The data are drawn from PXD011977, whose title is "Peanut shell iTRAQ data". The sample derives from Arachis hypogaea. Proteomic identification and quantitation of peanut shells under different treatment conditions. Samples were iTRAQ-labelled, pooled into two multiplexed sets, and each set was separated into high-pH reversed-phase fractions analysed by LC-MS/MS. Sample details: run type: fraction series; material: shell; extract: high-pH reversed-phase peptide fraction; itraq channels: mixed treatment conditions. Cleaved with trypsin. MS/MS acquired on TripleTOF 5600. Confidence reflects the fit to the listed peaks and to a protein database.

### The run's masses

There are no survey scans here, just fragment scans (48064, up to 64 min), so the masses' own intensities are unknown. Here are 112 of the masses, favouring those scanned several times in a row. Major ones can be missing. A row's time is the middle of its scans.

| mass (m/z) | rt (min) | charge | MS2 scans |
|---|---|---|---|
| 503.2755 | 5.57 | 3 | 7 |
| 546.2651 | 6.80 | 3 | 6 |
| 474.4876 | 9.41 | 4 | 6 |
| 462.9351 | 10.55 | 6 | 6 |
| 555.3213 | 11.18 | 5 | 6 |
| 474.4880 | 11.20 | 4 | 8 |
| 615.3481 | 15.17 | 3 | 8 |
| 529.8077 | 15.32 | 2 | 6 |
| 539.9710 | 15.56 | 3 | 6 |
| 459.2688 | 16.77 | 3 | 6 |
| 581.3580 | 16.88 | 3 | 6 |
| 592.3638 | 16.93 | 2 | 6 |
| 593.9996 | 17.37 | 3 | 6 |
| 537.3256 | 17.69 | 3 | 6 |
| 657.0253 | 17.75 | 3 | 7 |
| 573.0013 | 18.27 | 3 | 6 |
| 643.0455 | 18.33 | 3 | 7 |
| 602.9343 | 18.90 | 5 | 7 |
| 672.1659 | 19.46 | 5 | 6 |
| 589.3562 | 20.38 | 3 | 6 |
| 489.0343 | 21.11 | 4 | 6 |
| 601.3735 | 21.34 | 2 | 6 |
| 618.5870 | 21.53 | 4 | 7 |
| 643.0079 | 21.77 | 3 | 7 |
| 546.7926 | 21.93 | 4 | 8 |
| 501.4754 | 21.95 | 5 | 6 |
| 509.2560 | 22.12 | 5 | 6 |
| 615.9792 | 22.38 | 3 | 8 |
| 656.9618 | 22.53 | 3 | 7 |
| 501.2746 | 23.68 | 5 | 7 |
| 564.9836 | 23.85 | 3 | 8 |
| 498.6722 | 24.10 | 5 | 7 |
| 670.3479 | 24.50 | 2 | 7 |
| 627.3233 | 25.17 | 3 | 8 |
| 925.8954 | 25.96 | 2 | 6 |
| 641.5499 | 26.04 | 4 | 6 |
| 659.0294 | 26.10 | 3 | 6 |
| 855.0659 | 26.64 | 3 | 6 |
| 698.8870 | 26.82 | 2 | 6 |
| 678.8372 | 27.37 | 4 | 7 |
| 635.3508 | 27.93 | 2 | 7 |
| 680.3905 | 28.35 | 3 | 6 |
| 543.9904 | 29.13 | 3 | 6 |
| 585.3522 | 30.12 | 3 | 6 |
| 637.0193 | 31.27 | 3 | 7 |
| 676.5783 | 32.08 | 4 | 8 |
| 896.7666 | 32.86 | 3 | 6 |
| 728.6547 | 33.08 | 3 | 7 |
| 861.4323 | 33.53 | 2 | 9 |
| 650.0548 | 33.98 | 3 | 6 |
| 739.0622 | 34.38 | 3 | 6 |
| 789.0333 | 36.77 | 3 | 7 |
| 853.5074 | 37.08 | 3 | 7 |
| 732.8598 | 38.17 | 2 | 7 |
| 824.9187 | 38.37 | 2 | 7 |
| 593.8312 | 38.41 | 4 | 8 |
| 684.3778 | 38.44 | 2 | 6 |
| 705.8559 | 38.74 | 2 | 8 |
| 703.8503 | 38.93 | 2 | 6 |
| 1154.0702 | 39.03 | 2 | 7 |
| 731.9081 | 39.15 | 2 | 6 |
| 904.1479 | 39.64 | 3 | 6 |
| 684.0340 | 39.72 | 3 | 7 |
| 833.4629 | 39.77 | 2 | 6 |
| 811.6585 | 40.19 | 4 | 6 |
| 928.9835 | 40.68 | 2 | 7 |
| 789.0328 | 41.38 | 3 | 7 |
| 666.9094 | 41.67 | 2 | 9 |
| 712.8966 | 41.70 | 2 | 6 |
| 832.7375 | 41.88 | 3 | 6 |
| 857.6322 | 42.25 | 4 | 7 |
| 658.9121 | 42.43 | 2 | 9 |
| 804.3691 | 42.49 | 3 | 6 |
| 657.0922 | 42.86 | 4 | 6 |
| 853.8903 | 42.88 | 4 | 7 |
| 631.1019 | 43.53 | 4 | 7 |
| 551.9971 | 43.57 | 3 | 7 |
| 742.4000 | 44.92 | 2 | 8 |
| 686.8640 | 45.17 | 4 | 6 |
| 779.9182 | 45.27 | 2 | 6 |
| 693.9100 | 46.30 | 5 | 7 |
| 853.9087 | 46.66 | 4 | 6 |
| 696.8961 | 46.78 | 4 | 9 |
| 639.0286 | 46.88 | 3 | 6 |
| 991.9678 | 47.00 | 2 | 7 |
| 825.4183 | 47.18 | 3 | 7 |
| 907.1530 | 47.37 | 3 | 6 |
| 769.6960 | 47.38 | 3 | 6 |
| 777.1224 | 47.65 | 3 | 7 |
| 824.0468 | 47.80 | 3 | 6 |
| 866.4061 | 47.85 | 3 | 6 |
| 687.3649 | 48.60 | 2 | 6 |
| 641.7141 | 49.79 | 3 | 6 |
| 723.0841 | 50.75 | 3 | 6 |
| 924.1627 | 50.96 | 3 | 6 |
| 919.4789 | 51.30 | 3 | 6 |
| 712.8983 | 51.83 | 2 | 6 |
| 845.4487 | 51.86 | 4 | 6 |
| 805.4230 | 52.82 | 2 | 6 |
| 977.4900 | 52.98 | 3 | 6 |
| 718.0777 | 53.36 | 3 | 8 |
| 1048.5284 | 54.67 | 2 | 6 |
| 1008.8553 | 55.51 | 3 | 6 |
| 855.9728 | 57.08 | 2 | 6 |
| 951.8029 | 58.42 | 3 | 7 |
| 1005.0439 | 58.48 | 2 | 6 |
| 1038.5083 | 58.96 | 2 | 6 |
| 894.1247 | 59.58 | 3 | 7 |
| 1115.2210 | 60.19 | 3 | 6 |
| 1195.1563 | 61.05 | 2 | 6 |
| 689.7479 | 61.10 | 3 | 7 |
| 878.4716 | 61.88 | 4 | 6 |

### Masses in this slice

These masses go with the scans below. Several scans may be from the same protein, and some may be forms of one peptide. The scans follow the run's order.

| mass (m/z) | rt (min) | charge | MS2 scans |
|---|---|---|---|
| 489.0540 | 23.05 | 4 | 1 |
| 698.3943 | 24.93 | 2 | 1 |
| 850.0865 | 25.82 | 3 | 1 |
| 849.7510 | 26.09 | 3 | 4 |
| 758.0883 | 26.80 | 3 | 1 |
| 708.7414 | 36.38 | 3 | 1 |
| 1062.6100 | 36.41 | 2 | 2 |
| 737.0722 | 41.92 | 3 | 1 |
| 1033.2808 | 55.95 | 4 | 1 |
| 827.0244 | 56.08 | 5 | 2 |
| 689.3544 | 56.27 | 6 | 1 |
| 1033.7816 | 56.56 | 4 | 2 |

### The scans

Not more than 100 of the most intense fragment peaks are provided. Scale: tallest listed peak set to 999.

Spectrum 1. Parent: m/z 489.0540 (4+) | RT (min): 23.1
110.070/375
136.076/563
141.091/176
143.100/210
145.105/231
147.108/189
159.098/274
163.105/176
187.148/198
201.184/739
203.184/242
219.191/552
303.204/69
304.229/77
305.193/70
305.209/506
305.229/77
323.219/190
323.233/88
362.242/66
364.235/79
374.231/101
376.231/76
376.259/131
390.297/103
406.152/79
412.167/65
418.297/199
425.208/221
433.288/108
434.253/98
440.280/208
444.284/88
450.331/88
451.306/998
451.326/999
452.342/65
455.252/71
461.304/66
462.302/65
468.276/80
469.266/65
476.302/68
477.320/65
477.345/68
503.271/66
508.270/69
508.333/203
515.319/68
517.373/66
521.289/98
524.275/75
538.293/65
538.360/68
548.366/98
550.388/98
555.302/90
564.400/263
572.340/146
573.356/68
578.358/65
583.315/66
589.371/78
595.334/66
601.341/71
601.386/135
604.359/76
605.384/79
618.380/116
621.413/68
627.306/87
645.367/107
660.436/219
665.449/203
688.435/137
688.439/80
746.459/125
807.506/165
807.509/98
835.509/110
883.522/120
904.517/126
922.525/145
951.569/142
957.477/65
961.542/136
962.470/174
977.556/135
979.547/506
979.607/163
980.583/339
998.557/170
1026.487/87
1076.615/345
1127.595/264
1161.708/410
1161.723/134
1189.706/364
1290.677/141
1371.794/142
Putative peptide: [iTRAQ8plex]-RQVFSGPIVTLK[iTRAQ8plex] - 99%
From: 4-hydroxy-4-methyl-2-oxoglutarate aldolase (Ahy_B04g073672, A0A444ZR08)
Fragment ions:
564.400	y2
665.449	y3
589.371	b2
688.439	b3
835.509	b4
1076.615	b7
1189.706	b8
572.340	b2-NH3
961.542	b6-H2O
1371.794	b10-H2O
807.509	a4
1161.708	a8

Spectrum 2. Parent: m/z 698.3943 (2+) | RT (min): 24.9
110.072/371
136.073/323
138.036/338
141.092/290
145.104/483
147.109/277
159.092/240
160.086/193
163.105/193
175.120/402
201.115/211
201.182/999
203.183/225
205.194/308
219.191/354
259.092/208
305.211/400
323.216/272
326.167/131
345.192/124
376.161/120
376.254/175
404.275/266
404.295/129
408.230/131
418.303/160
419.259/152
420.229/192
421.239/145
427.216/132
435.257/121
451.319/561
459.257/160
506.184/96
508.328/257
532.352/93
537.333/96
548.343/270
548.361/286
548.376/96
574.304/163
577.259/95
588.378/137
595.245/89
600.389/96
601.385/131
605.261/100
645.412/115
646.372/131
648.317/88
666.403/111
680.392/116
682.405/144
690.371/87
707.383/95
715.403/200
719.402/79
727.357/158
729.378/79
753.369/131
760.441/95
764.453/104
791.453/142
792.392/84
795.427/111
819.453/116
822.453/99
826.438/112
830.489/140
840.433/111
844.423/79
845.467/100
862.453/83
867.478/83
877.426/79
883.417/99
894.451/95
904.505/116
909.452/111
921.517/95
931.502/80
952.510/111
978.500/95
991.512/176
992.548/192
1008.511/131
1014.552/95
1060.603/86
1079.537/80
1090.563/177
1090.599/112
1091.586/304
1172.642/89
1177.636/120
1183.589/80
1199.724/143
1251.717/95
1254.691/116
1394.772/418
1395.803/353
Putative peptide: [iTRAQ8plex]-VFEDNVLVR picked at isotope +1 - 55%
From: 4-hydroxy-4-methyl-2-oxoglutarate aldolase (Ahy_B04g073672, A0A444ZR08), if the peptide is right
Fragment ions:
175.120	y1
600.389	y5
715.403	y6
991.512	y8
404.275	b1
680.392	b3
795.427	b4
909.452	b5
1008.511	b6
826.438	y7-H2O
305.211	tag ion

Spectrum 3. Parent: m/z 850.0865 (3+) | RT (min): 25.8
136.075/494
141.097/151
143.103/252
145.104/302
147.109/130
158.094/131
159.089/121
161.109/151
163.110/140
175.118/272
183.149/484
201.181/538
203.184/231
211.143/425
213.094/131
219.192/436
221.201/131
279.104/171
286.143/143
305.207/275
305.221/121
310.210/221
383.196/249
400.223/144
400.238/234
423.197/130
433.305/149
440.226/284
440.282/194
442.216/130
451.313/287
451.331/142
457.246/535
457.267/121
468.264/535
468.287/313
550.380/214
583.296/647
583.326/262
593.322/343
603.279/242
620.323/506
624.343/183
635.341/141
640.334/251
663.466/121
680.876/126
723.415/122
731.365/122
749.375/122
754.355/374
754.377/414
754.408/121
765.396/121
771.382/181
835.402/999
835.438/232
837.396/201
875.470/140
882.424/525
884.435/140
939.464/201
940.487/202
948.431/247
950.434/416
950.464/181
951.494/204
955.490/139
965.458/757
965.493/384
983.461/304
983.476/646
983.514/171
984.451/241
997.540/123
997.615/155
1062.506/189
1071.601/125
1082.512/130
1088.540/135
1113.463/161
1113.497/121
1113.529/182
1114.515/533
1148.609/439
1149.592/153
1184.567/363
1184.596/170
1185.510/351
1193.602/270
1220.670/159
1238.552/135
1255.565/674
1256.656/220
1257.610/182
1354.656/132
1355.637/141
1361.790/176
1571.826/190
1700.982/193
Putative peptide: [iTRAQ8plex]-YN[Deamidated]GNQTPLVAAYDSQYGPQR picked at isotope +1 - 90%
From: Cupin type-1 domain-containing protein (Ahy_B02g058604, A0A445AEY9)
Fragment ions:
175.118	y1
400.223	y3
457.246	y4
620.323	y5
835.402	y7
950.434	y8
1113.497	y9
1255.565	y11
1354.656	y12
583.296	b2
640.334	b3
754.377	b4
882.424	b5
983.476	b6
1193.602	b8
158.094	y1-NH3
440.226	y4-NH3
603.279	y5-NH3
1238.552	y11-NH3
965.458	b6-H2O
1062.506	b7-H2O
440.282	a1
310.210	PLV internal
136.075	imm. Y

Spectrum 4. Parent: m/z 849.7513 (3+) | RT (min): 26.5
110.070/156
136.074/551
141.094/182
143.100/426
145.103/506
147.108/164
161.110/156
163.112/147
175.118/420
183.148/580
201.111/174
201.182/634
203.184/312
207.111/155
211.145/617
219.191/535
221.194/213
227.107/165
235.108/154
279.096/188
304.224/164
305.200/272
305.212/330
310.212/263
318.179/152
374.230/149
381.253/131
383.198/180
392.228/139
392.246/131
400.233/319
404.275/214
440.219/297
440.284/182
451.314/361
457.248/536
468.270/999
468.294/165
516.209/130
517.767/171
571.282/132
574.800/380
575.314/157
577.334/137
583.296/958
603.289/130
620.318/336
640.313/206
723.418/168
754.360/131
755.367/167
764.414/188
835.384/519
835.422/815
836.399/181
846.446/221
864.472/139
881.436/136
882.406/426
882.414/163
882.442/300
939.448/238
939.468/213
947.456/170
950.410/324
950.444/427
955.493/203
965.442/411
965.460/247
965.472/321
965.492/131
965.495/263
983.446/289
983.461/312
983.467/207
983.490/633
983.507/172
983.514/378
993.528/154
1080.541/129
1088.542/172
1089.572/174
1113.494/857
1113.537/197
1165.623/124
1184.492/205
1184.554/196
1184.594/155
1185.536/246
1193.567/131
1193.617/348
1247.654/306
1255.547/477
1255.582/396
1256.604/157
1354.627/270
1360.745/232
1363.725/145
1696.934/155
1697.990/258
Putative peptide: [iTRAQ8plex]-YN[Deamidated]GNQTPLVAAYDSQYGPQR - 99%
From: Cupin type-1 domain-containing protein (Ahy_B02g058604, A0A445AEY9)
Fragment ions:
175.118	y1
400.233	y3
457.248	y4
620.318	y5
835.422	y7
950.444	y8
1113.494	y9
1184.554	y10
1255.582	y11
1354.627	y12
468.270	b1
583.296	b2
640.313	b3
754.360	b4
882.414	b5
983.467	b6
1080.541	b7
1193.617	b8
1363.725	b10
383.198	y3-NH3
440.219	y4-NH3
603.289	y5-NH3
965.460	b6-H2O
440.284	a1
310.212	PLV internal
136.074	imm. Y
305.212	tag ion

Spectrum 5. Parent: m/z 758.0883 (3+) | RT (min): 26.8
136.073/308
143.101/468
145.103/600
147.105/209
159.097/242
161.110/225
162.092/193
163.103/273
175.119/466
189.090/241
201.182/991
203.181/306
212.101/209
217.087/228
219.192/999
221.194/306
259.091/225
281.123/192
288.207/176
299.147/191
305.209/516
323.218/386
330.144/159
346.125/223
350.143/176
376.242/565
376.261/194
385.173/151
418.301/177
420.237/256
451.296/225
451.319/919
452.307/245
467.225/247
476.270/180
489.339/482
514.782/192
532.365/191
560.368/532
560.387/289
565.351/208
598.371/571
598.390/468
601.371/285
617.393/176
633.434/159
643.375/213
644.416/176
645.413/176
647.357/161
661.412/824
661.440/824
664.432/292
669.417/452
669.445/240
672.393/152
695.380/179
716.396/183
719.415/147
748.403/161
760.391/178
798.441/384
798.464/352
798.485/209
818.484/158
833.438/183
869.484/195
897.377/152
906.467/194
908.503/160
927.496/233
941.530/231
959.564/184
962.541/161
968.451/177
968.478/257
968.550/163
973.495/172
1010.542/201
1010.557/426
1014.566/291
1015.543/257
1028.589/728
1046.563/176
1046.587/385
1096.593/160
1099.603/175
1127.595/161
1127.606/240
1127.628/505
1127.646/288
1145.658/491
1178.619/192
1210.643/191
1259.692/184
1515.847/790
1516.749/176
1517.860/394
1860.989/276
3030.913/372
Putative peptide: [iTRAQ8plex]-AIATPNSSVLSEEAFK[iTRAQ8plex] - 99%
From: RNA helicase (Ahy_A06g027246, A0A445CN09)
Fragment ions:
451.319	y1
598.390	y2
669.417	y3
798.464	y4
927.496	y5
1127.628	y7
489.339	b2
560.368	b3
661.412	b4
959.564	b7
1046.587	b8
1145.658	b9
941.530	b7-H2O
346.125	SEE internal

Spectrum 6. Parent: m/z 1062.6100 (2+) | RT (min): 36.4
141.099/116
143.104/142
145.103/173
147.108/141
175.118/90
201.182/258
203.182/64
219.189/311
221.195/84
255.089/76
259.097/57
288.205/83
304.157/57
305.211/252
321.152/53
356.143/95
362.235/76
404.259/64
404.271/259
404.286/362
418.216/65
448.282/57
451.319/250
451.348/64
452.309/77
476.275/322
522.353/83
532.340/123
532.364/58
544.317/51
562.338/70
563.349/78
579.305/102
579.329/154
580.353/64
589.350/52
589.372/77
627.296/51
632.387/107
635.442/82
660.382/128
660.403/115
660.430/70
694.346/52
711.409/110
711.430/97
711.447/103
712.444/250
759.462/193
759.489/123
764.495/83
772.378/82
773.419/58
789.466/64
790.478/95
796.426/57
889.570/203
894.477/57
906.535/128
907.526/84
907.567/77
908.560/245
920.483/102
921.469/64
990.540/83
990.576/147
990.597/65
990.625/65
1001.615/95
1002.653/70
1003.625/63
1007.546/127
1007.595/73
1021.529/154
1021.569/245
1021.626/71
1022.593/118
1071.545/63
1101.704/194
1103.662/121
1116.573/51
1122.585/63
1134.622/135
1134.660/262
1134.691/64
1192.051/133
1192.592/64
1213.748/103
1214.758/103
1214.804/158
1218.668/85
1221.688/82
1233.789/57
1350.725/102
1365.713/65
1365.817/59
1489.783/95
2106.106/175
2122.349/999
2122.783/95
Putative peptide: [iTRAQ8plex]-VQGAVFDLPEEIAK[iTRAQ8plex] - 99%
From: RNA helicase (Ahy_A06g027246, A0A445CN09)
Fragment ions:
451.319	y1
522.353	y2
635.442	y3
764.495	y4
990.576	y6
1103.662	y7
1218.668	y8
404.286	b1
532.340	b2
589.372	b3
660.403	b4
759.462	b5
906.535	b6
1021.569	b7
1134.660	b8
1489.783	b11
356.143	PEE internal
305.211	tag ion

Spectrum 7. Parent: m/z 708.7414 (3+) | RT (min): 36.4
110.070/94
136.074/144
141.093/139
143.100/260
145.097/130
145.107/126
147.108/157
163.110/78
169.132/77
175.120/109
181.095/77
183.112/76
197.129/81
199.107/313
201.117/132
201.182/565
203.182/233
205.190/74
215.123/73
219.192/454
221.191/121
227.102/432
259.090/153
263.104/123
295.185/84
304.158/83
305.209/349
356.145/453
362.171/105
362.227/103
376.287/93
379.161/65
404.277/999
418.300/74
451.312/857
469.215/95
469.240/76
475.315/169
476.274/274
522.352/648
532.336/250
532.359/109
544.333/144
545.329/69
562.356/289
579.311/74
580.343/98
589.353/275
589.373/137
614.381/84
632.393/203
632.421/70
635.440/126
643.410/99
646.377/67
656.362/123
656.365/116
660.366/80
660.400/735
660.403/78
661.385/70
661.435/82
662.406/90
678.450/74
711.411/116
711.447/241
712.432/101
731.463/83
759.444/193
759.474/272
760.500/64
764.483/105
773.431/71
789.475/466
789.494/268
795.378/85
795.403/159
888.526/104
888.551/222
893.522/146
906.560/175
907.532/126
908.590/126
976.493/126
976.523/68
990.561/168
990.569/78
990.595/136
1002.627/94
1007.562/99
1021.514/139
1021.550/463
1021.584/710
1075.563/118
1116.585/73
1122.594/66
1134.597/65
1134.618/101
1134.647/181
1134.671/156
The same neutral mass as scan 6, in a different charge state and at about the same time. Recurring here: that scan's b5, b7, b8, y1, y2, y3, y4 and y6.
Putative peptide: [iTRAQ8plex]-VQGAVFDLPEEIAK[iTRAQ8plex] - 99%
From: RNA helicase (Ahy_A06g027246, A0A445CN09)
Fragment ions:
451.312	y1
522.352	y2
635.440	y3
764.483	y4
893.522	y5
990.569	y6
404.277	b1
532.336	b2
589.353	b3
660.400	b4
759.474	b5
1021.550	b7
1134.647	b8
759.444	y11-H2O++
888.526	b6-H2O
376.287	a1
731.463	a5
356.145	PEE internal
362.171	VFD internal
305.209	tag ion

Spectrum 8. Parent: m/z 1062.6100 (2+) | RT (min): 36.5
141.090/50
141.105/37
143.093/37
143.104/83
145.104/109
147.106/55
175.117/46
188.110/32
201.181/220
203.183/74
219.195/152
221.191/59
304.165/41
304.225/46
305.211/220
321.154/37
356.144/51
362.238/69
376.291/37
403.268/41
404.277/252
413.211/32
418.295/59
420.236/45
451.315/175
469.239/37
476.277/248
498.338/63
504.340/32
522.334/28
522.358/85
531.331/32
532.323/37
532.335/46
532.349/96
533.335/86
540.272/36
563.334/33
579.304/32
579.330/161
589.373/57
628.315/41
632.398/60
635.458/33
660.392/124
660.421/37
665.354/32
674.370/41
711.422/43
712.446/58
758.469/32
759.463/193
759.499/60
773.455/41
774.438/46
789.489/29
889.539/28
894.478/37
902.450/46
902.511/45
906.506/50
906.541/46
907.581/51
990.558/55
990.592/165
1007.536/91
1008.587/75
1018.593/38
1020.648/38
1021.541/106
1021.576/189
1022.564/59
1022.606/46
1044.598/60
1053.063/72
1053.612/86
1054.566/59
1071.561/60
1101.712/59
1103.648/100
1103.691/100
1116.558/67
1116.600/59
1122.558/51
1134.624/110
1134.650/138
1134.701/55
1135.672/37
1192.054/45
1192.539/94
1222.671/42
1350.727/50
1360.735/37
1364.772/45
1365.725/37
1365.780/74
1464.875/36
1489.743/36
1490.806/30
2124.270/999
The same precursor as scan 6 and at about the same time. Recurring here: scan 6's b5, b6, b7, b8, y1, y2, y6 and y7.
Putative peptide: [iTRAQ8plex]-VQGAVFDLPEEIAK[iTRAQ8plex] - 99%
From: RNA helicase (Ahy_A06g027246, A0A445CN09)
Fragment ions:
451.315	y1
522.358	y2
990.592	y6
1103.648	y7
1365.780	y9
404.277	b1
532.335	b2
660.392	b4
759.463	b5
906.541	b6
1021.576	b7
1134.650	b8
1360.735	b10
674.370	y9-H2O++
376.291	a1
504.340	a2
632.398	a4
1053.612	precursor-H2O++
356.144	PEE internal
305.211	tag ion

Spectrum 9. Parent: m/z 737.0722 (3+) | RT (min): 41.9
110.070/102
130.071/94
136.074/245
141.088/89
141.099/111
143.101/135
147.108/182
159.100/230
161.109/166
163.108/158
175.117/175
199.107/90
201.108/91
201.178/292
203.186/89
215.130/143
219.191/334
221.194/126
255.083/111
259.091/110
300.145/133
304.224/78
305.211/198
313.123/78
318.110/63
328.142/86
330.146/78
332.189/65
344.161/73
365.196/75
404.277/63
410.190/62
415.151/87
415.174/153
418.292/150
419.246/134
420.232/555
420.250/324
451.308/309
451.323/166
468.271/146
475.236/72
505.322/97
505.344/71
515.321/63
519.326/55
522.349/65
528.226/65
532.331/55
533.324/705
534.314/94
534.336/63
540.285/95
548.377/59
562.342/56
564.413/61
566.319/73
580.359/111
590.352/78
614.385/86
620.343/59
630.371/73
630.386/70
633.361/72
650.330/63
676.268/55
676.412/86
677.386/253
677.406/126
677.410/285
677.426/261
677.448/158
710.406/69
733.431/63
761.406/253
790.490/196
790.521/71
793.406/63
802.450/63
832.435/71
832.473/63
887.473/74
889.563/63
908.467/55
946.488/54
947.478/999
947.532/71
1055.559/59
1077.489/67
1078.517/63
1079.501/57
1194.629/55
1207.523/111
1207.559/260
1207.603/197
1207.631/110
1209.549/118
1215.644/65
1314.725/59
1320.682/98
Putative peptide: [iTRAQ8plex]-DIPMADMEIVLPEK[iTRAQ8plex] - 99%
From: Aminopeptidase (Ahy_A06g029451, A0A445CTF8)
Fragment ions:
451.323	y1
580.359	y2
677.410	y3
790.490	y4
889.563	y5
420.232	b1
533.324	b2
630.371	b3
761.406	b4
947.478	b6
1078.517	b7
1207.559	b8
562.342	y2-H2O
515.321	b2-H2O
505.322	a2
318.110	MAD internal
305.211	tag ion

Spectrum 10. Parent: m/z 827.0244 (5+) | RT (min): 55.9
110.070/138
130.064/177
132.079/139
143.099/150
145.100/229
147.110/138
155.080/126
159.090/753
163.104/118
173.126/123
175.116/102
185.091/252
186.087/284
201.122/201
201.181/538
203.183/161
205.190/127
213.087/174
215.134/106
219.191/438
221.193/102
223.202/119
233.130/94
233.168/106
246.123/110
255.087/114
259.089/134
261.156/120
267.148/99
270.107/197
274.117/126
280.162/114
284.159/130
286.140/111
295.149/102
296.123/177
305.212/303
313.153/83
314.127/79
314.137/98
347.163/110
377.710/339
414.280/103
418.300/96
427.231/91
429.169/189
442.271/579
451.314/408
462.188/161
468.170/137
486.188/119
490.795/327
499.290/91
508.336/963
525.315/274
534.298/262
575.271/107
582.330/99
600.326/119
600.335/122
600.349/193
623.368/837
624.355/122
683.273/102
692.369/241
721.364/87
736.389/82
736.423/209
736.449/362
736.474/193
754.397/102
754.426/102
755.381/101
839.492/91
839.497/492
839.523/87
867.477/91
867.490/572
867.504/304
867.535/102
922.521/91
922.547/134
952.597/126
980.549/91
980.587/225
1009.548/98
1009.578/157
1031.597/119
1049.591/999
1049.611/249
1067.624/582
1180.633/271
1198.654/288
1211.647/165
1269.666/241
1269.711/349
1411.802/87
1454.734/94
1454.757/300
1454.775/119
Putative peptide: [iTRAQ8plex]-HTGPGLLSMANAGPDTN[Deamidated]GSQFFITTVTTSWLDGK[iTRAQ8plex] - 65%; [iTRAQ8plex]-HTGPGLLSMANAGPDTNGSQFFITTVTTSWLDGK[iTRAQ8plex] picked at isotope +1 - 20%
Either deamidation, or the instrument picked a heavier isotope.
From: Peptidyl-prolyl cis-trans isomerase (Ahy_A01g004413, A0A445EW07)
Fragment ions (best match):
451.314	y1
508.336	y2
623.368	y3
736.449	y4
922.521	y5
1009.548	y6
1211.647	y8
442.271	b1
600.335	b3
754.426	b5
377.710	b5++
867.504	b6
980.587	b7
490.795	b7++
1067.624	b8
1198.654	b9
1269.711	b10
692.369	b11++
1454.775	b12
525.315	b2-H2O
582.330	b3-H2O
1049.611	b8-H2O
1180.633	b9-H2O
414.280	a1
839.497	a6
155.080	GP internal
173.126	LS-CO internal
185.091	PD-CO internal
186.087	AN internal
201.122	LS internal
213.087	PD internal
246.123	SW-CO internal
270.107	GPD internal
274.117	SW internal
286.140	LDG internal
296.123	PDT-H2O internal
313.153	TGPG internal
314.137	PDT internal
110.070	imm. H
159.090	imm. W
305.212	tag ion

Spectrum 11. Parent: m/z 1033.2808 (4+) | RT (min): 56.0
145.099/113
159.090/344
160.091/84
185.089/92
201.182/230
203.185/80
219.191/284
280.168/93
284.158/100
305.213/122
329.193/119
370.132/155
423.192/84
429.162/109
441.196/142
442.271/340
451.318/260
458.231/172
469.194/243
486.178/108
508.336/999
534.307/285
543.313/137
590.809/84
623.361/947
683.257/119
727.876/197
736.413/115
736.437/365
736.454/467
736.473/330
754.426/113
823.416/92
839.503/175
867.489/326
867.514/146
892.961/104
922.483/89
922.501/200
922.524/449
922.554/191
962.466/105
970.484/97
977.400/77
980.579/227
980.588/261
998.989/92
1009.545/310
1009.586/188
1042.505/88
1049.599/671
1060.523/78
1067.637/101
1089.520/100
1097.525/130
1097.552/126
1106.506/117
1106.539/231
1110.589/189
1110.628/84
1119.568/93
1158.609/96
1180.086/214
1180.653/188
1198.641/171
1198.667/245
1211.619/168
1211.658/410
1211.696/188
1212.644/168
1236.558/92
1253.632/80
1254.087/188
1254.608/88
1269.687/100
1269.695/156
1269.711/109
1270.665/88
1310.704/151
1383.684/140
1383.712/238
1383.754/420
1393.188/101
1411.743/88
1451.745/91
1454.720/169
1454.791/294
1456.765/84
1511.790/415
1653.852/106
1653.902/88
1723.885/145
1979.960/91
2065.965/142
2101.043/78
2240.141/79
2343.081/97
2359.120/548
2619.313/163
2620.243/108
Putative peptide: [iTRAQ8plex]-HTGPGLLSMANAGPDTNGSQFFITTVTTSWLDGK[iTRAQ8plex] - 99%
From: Peptidyl-prolyl cis-trans isomerase (Ahy_A01g004413, A0A445EW07)
Fragment ions:
451.318	y1
508.336	y2
623.361	y3
736.454	y4
922.524	y5
1009.545	y6
1110.628	y7
1211.658	y8
1310.704	y9
2619.313	y21
442.271	b1
543.313	b2
754.426	b5
867.489	b6
980.579	b7
534.307	b8++
1198.667	b9
1269.695	b10
1383.754	b11
1454.791	b12
727.876	b12++
1511.790	b13
1723.885	b15
736.413	b5-H2O
1049.599	b8-H2O
1180.653	b9-H2O
2065.965	b19-NH3
1097.525	b20-NH3++
1451.745	b26-NH3++
839.503	a6
159.090	imm. W
305.213	tag ion
160.091	imm. W isotope

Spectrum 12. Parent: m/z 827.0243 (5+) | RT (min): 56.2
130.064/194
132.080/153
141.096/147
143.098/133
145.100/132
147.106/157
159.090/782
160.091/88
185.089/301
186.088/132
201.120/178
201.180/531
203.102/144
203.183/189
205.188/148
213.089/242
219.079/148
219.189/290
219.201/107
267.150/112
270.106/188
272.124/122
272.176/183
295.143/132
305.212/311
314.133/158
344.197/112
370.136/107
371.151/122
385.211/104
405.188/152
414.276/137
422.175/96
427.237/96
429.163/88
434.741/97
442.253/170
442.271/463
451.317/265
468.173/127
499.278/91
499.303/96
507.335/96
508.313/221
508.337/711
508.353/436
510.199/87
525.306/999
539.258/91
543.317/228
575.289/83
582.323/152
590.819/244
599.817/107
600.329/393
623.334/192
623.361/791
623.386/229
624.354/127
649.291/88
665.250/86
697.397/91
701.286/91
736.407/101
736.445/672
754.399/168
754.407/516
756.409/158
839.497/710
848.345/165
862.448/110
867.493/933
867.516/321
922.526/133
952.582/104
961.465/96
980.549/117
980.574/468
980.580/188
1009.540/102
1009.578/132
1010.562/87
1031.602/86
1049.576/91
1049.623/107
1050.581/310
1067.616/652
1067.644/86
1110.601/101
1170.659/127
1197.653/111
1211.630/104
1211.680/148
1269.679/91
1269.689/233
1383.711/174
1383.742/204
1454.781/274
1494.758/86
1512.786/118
Relative to scan 11, this peptide measures about 0.99 Da heavier. Recurring here: that scan's b11, b12, y1, y2, y3, y4, y5 and y8.
Putative peptide: [iTRAQ8plex]-HTGPGLLSMANAGPDTN[Deamidated]GSQFFITTVTTSWLDGK[iTRAQ8plex] - 65%; [iTRAQ8plex]-HTGPGLLSMANAGPDTNGSQFFITTVTTSWLDGK[iTRAQ8plex] picked at isotope +1 - 20%
Either deamidation, or the instrument picked a heavier isotope.
From: Peptidyl-prolyl cis-trans isomerase (Ahy_A01g004413, A0A445EW07)
Fragment ions (best match):
451.317	y1
508.337	y2
623.361	y3
736.445	y4
922.526	y5
1009.578	y6
1110.601	y7
1211.680	y8
442.271	b1
543.317	b2
600.329	b3
697.397	b4
754.407	b5
867.493	b6
980.580	b7
1067.616	b8
1269.689	b10
1383.742	b11
1454.781	b12
756.409	b13++
862.448	b15++
525.306	b2-H2O
582.323	b3-H2O
736.407	b5-H2O
1049.623	b8-H2O
590.819	b9-H2O++
1494.758	b13-NH3
961.465	b17-H2O++
414.276	a1
839.497	a6
952.582	a7
185.089	PD-CO internal
186.088	AN internal
203.102	TT internal
213.089	PD internal
219.079	SM internal
267.150	FF-CO internal
270.106	GPD internal
295.143	FF internal
314.133	PDT internal
429.163	PDTN[Deamidated] internal
159.090	imm. W
305.212	tag ion
160.091	imm. W isotope

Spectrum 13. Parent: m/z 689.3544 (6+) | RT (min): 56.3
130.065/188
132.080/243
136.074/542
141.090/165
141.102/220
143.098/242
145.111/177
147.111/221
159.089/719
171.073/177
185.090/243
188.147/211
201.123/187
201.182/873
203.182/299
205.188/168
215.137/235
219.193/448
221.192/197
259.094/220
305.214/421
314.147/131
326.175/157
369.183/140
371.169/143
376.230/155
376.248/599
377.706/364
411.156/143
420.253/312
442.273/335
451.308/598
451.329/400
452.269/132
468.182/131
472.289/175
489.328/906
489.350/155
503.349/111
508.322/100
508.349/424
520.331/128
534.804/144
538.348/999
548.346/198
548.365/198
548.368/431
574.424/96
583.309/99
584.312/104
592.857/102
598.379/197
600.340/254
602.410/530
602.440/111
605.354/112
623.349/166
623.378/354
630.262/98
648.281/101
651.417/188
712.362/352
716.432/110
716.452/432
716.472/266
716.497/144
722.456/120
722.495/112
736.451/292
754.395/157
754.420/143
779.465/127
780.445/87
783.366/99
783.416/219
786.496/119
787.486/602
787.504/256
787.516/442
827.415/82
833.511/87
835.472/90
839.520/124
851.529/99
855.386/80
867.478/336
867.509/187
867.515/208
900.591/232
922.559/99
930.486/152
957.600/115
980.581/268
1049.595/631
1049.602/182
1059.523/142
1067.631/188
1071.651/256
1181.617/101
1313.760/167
Relative to scan 11, the neutral mass is about 0.99 Da heavier. Recurring here: that scan's b1, b5, b6, b7, y1, y2 and y4.
Putative peptide: [iTRAQ8plex]-HTGPGLLSMANAGPDTN[Deamidated]GSQFFITTVTTSWLDGK[iTRAQ8plex] - 65%; [iTRAQ8plex]-HTGPGLLSMANAGPDTNGSQFFITTVTTSWLDGK[iTRAQ8plex] picked at isotope +1 - 15%; [iTRAQ8plex]-HTGPGLLSMAN[Deamidated]AGPDTNGSQFFITTVTTSWLDGK[iTRAQ8plex] - 10%
Either deamidation, or the instrument picked a heavier isotope.
From: Peptidyl-prolyl cis-trans isomerase (Ahy_A01g004413, A0A445EW07)
Fragment ions (best match):
451.329	y1
508.349	y2
623.378	y3
736.451	y4
442.273	b1
600.340	b3
754.420	b5
377.706	b5++
867.509	b6
980.581	b7
1067.631	b8
605.354	y3-H2O
1049.602	b8-H2O
159.089	imm. W
305.214	tag ion

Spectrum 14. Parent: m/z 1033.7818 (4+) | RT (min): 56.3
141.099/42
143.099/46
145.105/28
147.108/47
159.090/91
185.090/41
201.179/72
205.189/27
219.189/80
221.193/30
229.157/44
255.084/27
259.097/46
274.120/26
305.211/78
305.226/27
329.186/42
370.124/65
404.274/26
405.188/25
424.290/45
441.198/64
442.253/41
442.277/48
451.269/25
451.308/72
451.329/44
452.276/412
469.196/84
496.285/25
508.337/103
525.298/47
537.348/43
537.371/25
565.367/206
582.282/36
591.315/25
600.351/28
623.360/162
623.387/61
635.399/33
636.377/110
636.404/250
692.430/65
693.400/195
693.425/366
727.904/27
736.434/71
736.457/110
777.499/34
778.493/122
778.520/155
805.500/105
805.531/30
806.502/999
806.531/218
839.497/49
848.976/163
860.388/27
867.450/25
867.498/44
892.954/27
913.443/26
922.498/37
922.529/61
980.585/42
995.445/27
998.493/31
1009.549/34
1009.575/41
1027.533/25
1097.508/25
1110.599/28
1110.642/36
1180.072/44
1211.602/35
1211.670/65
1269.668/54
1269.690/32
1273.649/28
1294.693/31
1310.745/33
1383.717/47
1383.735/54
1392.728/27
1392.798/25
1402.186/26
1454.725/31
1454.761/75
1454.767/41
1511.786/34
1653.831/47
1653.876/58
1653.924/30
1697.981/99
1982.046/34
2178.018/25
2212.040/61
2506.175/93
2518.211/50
Putative peptide: [iTRAQ8plex]-HTGPGLLSMANAGPDTN[Deamidated]GSQFFITTVTTSWLDGK[iTRAQ8plex] picked at isotope +1 - 50%; [iTRAQ8plex]-HTGPGLLSMANAGPDTNGSQFFITTVTTSWLDGK[iTRAQ8plex] picked at isotope +2 - 25%; [iTRAQ8plex]-HTGPGLLSMANAGPDTNGSQ[Deamidated]FFITTVTTSWLDGK[iTRAQ8plex] picked at isotope +1 - 15%
Either deamidation, or the instrument picked a heavier isotope.
From: Peptidyl-prolyl cis-trans isomerase (Ahy_A01g004413, A0A445EW07)
Fragment ions (best match):
508.337	y2
623.360	y3
736.457	y4
922.529	y5
1009.549	y6
1110.599	y7
1211.670	y8
1310.745	y9
442.277	b1
600.351	b3
867.498	b6
980.585	b7
1269.690	b10
1383.735	b11
1454.767	b12
727.904	b12++
1511.786	b13
2212.040	b20
1180.072	b21++
2506.175	b22
496.285	y6-H2O++
525.298	b8-H2O++
1097.508	b20-H2O++
1402.186	b25-H2O++
159.090	imm. W
305.211	tag ion

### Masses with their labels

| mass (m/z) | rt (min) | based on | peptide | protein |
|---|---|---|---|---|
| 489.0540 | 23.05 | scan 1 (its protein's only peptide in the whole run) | [iTRAQ8plex]-RQVFSGPIVTLK[iTRAQ8plex] | 4-hydroxy-4-methyl-2-oxoglutarate aldolase (A0A444ZR08) (rests on one peptide) |
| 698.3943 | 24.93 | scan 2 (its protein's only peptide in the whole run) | [iTRAQ8plex]-VFEDNVLVR picked at isotope +1 (uncertain) | 4-hydroxy-4-methyl-2-oxoglutarate aldolase (A0A444ZR08), if the peptide is right (rests on one peptide) |
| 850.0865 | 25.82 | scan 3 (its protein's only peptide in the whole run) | [iTRAQ8plex]-YN[Deamidated]GNQTPLVAAYDSQYGPQR picked at isotope +1 | Cupin type-1 domain-containing protein (A0A445AEY9) (rests on one peptide) |
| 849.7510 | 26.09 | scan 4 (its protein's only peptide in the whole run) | [iTRAQ8plex]-YN[Deamidated]GNQTPLVAAYDSQYGPQR | Cupin type-1 domain-containing protein (A0A445AEY9) (rests on one peptide) |
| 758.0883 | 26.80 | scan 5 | [iTRAQ8plex]-AIATPNSSVLSEEAFK[iTRAQ8plex] | RNA helicase (A0A445CN09) |
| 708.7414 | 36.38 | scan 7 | [iTRAQ8plex]-VQGAVFDLPEEIAK[iTRAQ8plex] | RNA helicase (A0A445CN09) |
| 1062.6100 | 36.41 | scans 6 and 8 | [iTRAQ8plex]-VQGAVFDLPEEIAK[iTRAQ8plex] | RNA helicase (A0A445CN09) |
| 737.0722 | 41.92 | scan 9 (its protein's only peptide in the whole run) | [iTRAQ8plex]-DIPMADMEIVLPEK[iTRAQ8plex] | Aminopeptidase (A0A445CTF8) (rests on one peptide) |
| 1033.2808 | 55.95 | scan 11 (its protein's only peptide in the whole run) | [iTRAQ8plex]-HTGPGLLSMANAGPDTNGSQFFITTVTTSWLDGK[iTRAQ8plex] | Peptidyl-prolyl cis-trans isomerase (A0A445EW07) (rests on one peptide) |
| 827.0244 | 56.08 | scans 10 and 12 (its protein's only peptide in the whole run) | [iTRAQ8plex]-HTGPGLLSMANAGPDTN[Deamidated]GSQFFITTVTTSWLDGK[iTRAQ8plex] (uncertain) | Peptidyl-prolyl cis-trans isomerase (A0A445EW07) (rests on one peptide) |
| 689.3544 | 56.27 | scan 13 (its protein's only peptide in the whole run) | [iTRAQ8plex]-HTGPGLLSMANAGPDTN[Deamidated]GSQFFITTVTTSWLDGK[iTRAQ8plex] (uncertain) | Peptidyl-prolyl cis-trans isomerase (A0A445EW07) (rests on one peptide) |
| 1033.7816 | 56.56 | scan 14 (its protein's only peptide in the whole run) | [iTRAQ8plex]-HTGPGLLSMANAGPDTN[Deamidated]GSQFFITTVTTSWLDGK[iTRAQ8plex] picked at isotope +1 (uncertain) | Peptidyl-prolyl cis-trans isomerase (A0A445EW07) (rests on one peptide) |

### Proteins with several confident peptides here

- Scans 5, 6, 7 and 8: 2 peptides of RNA helicase (Ahy_A06g027246, A0A445CN09). These scans cover residues 74-89 and 614-627 of its 773 residues.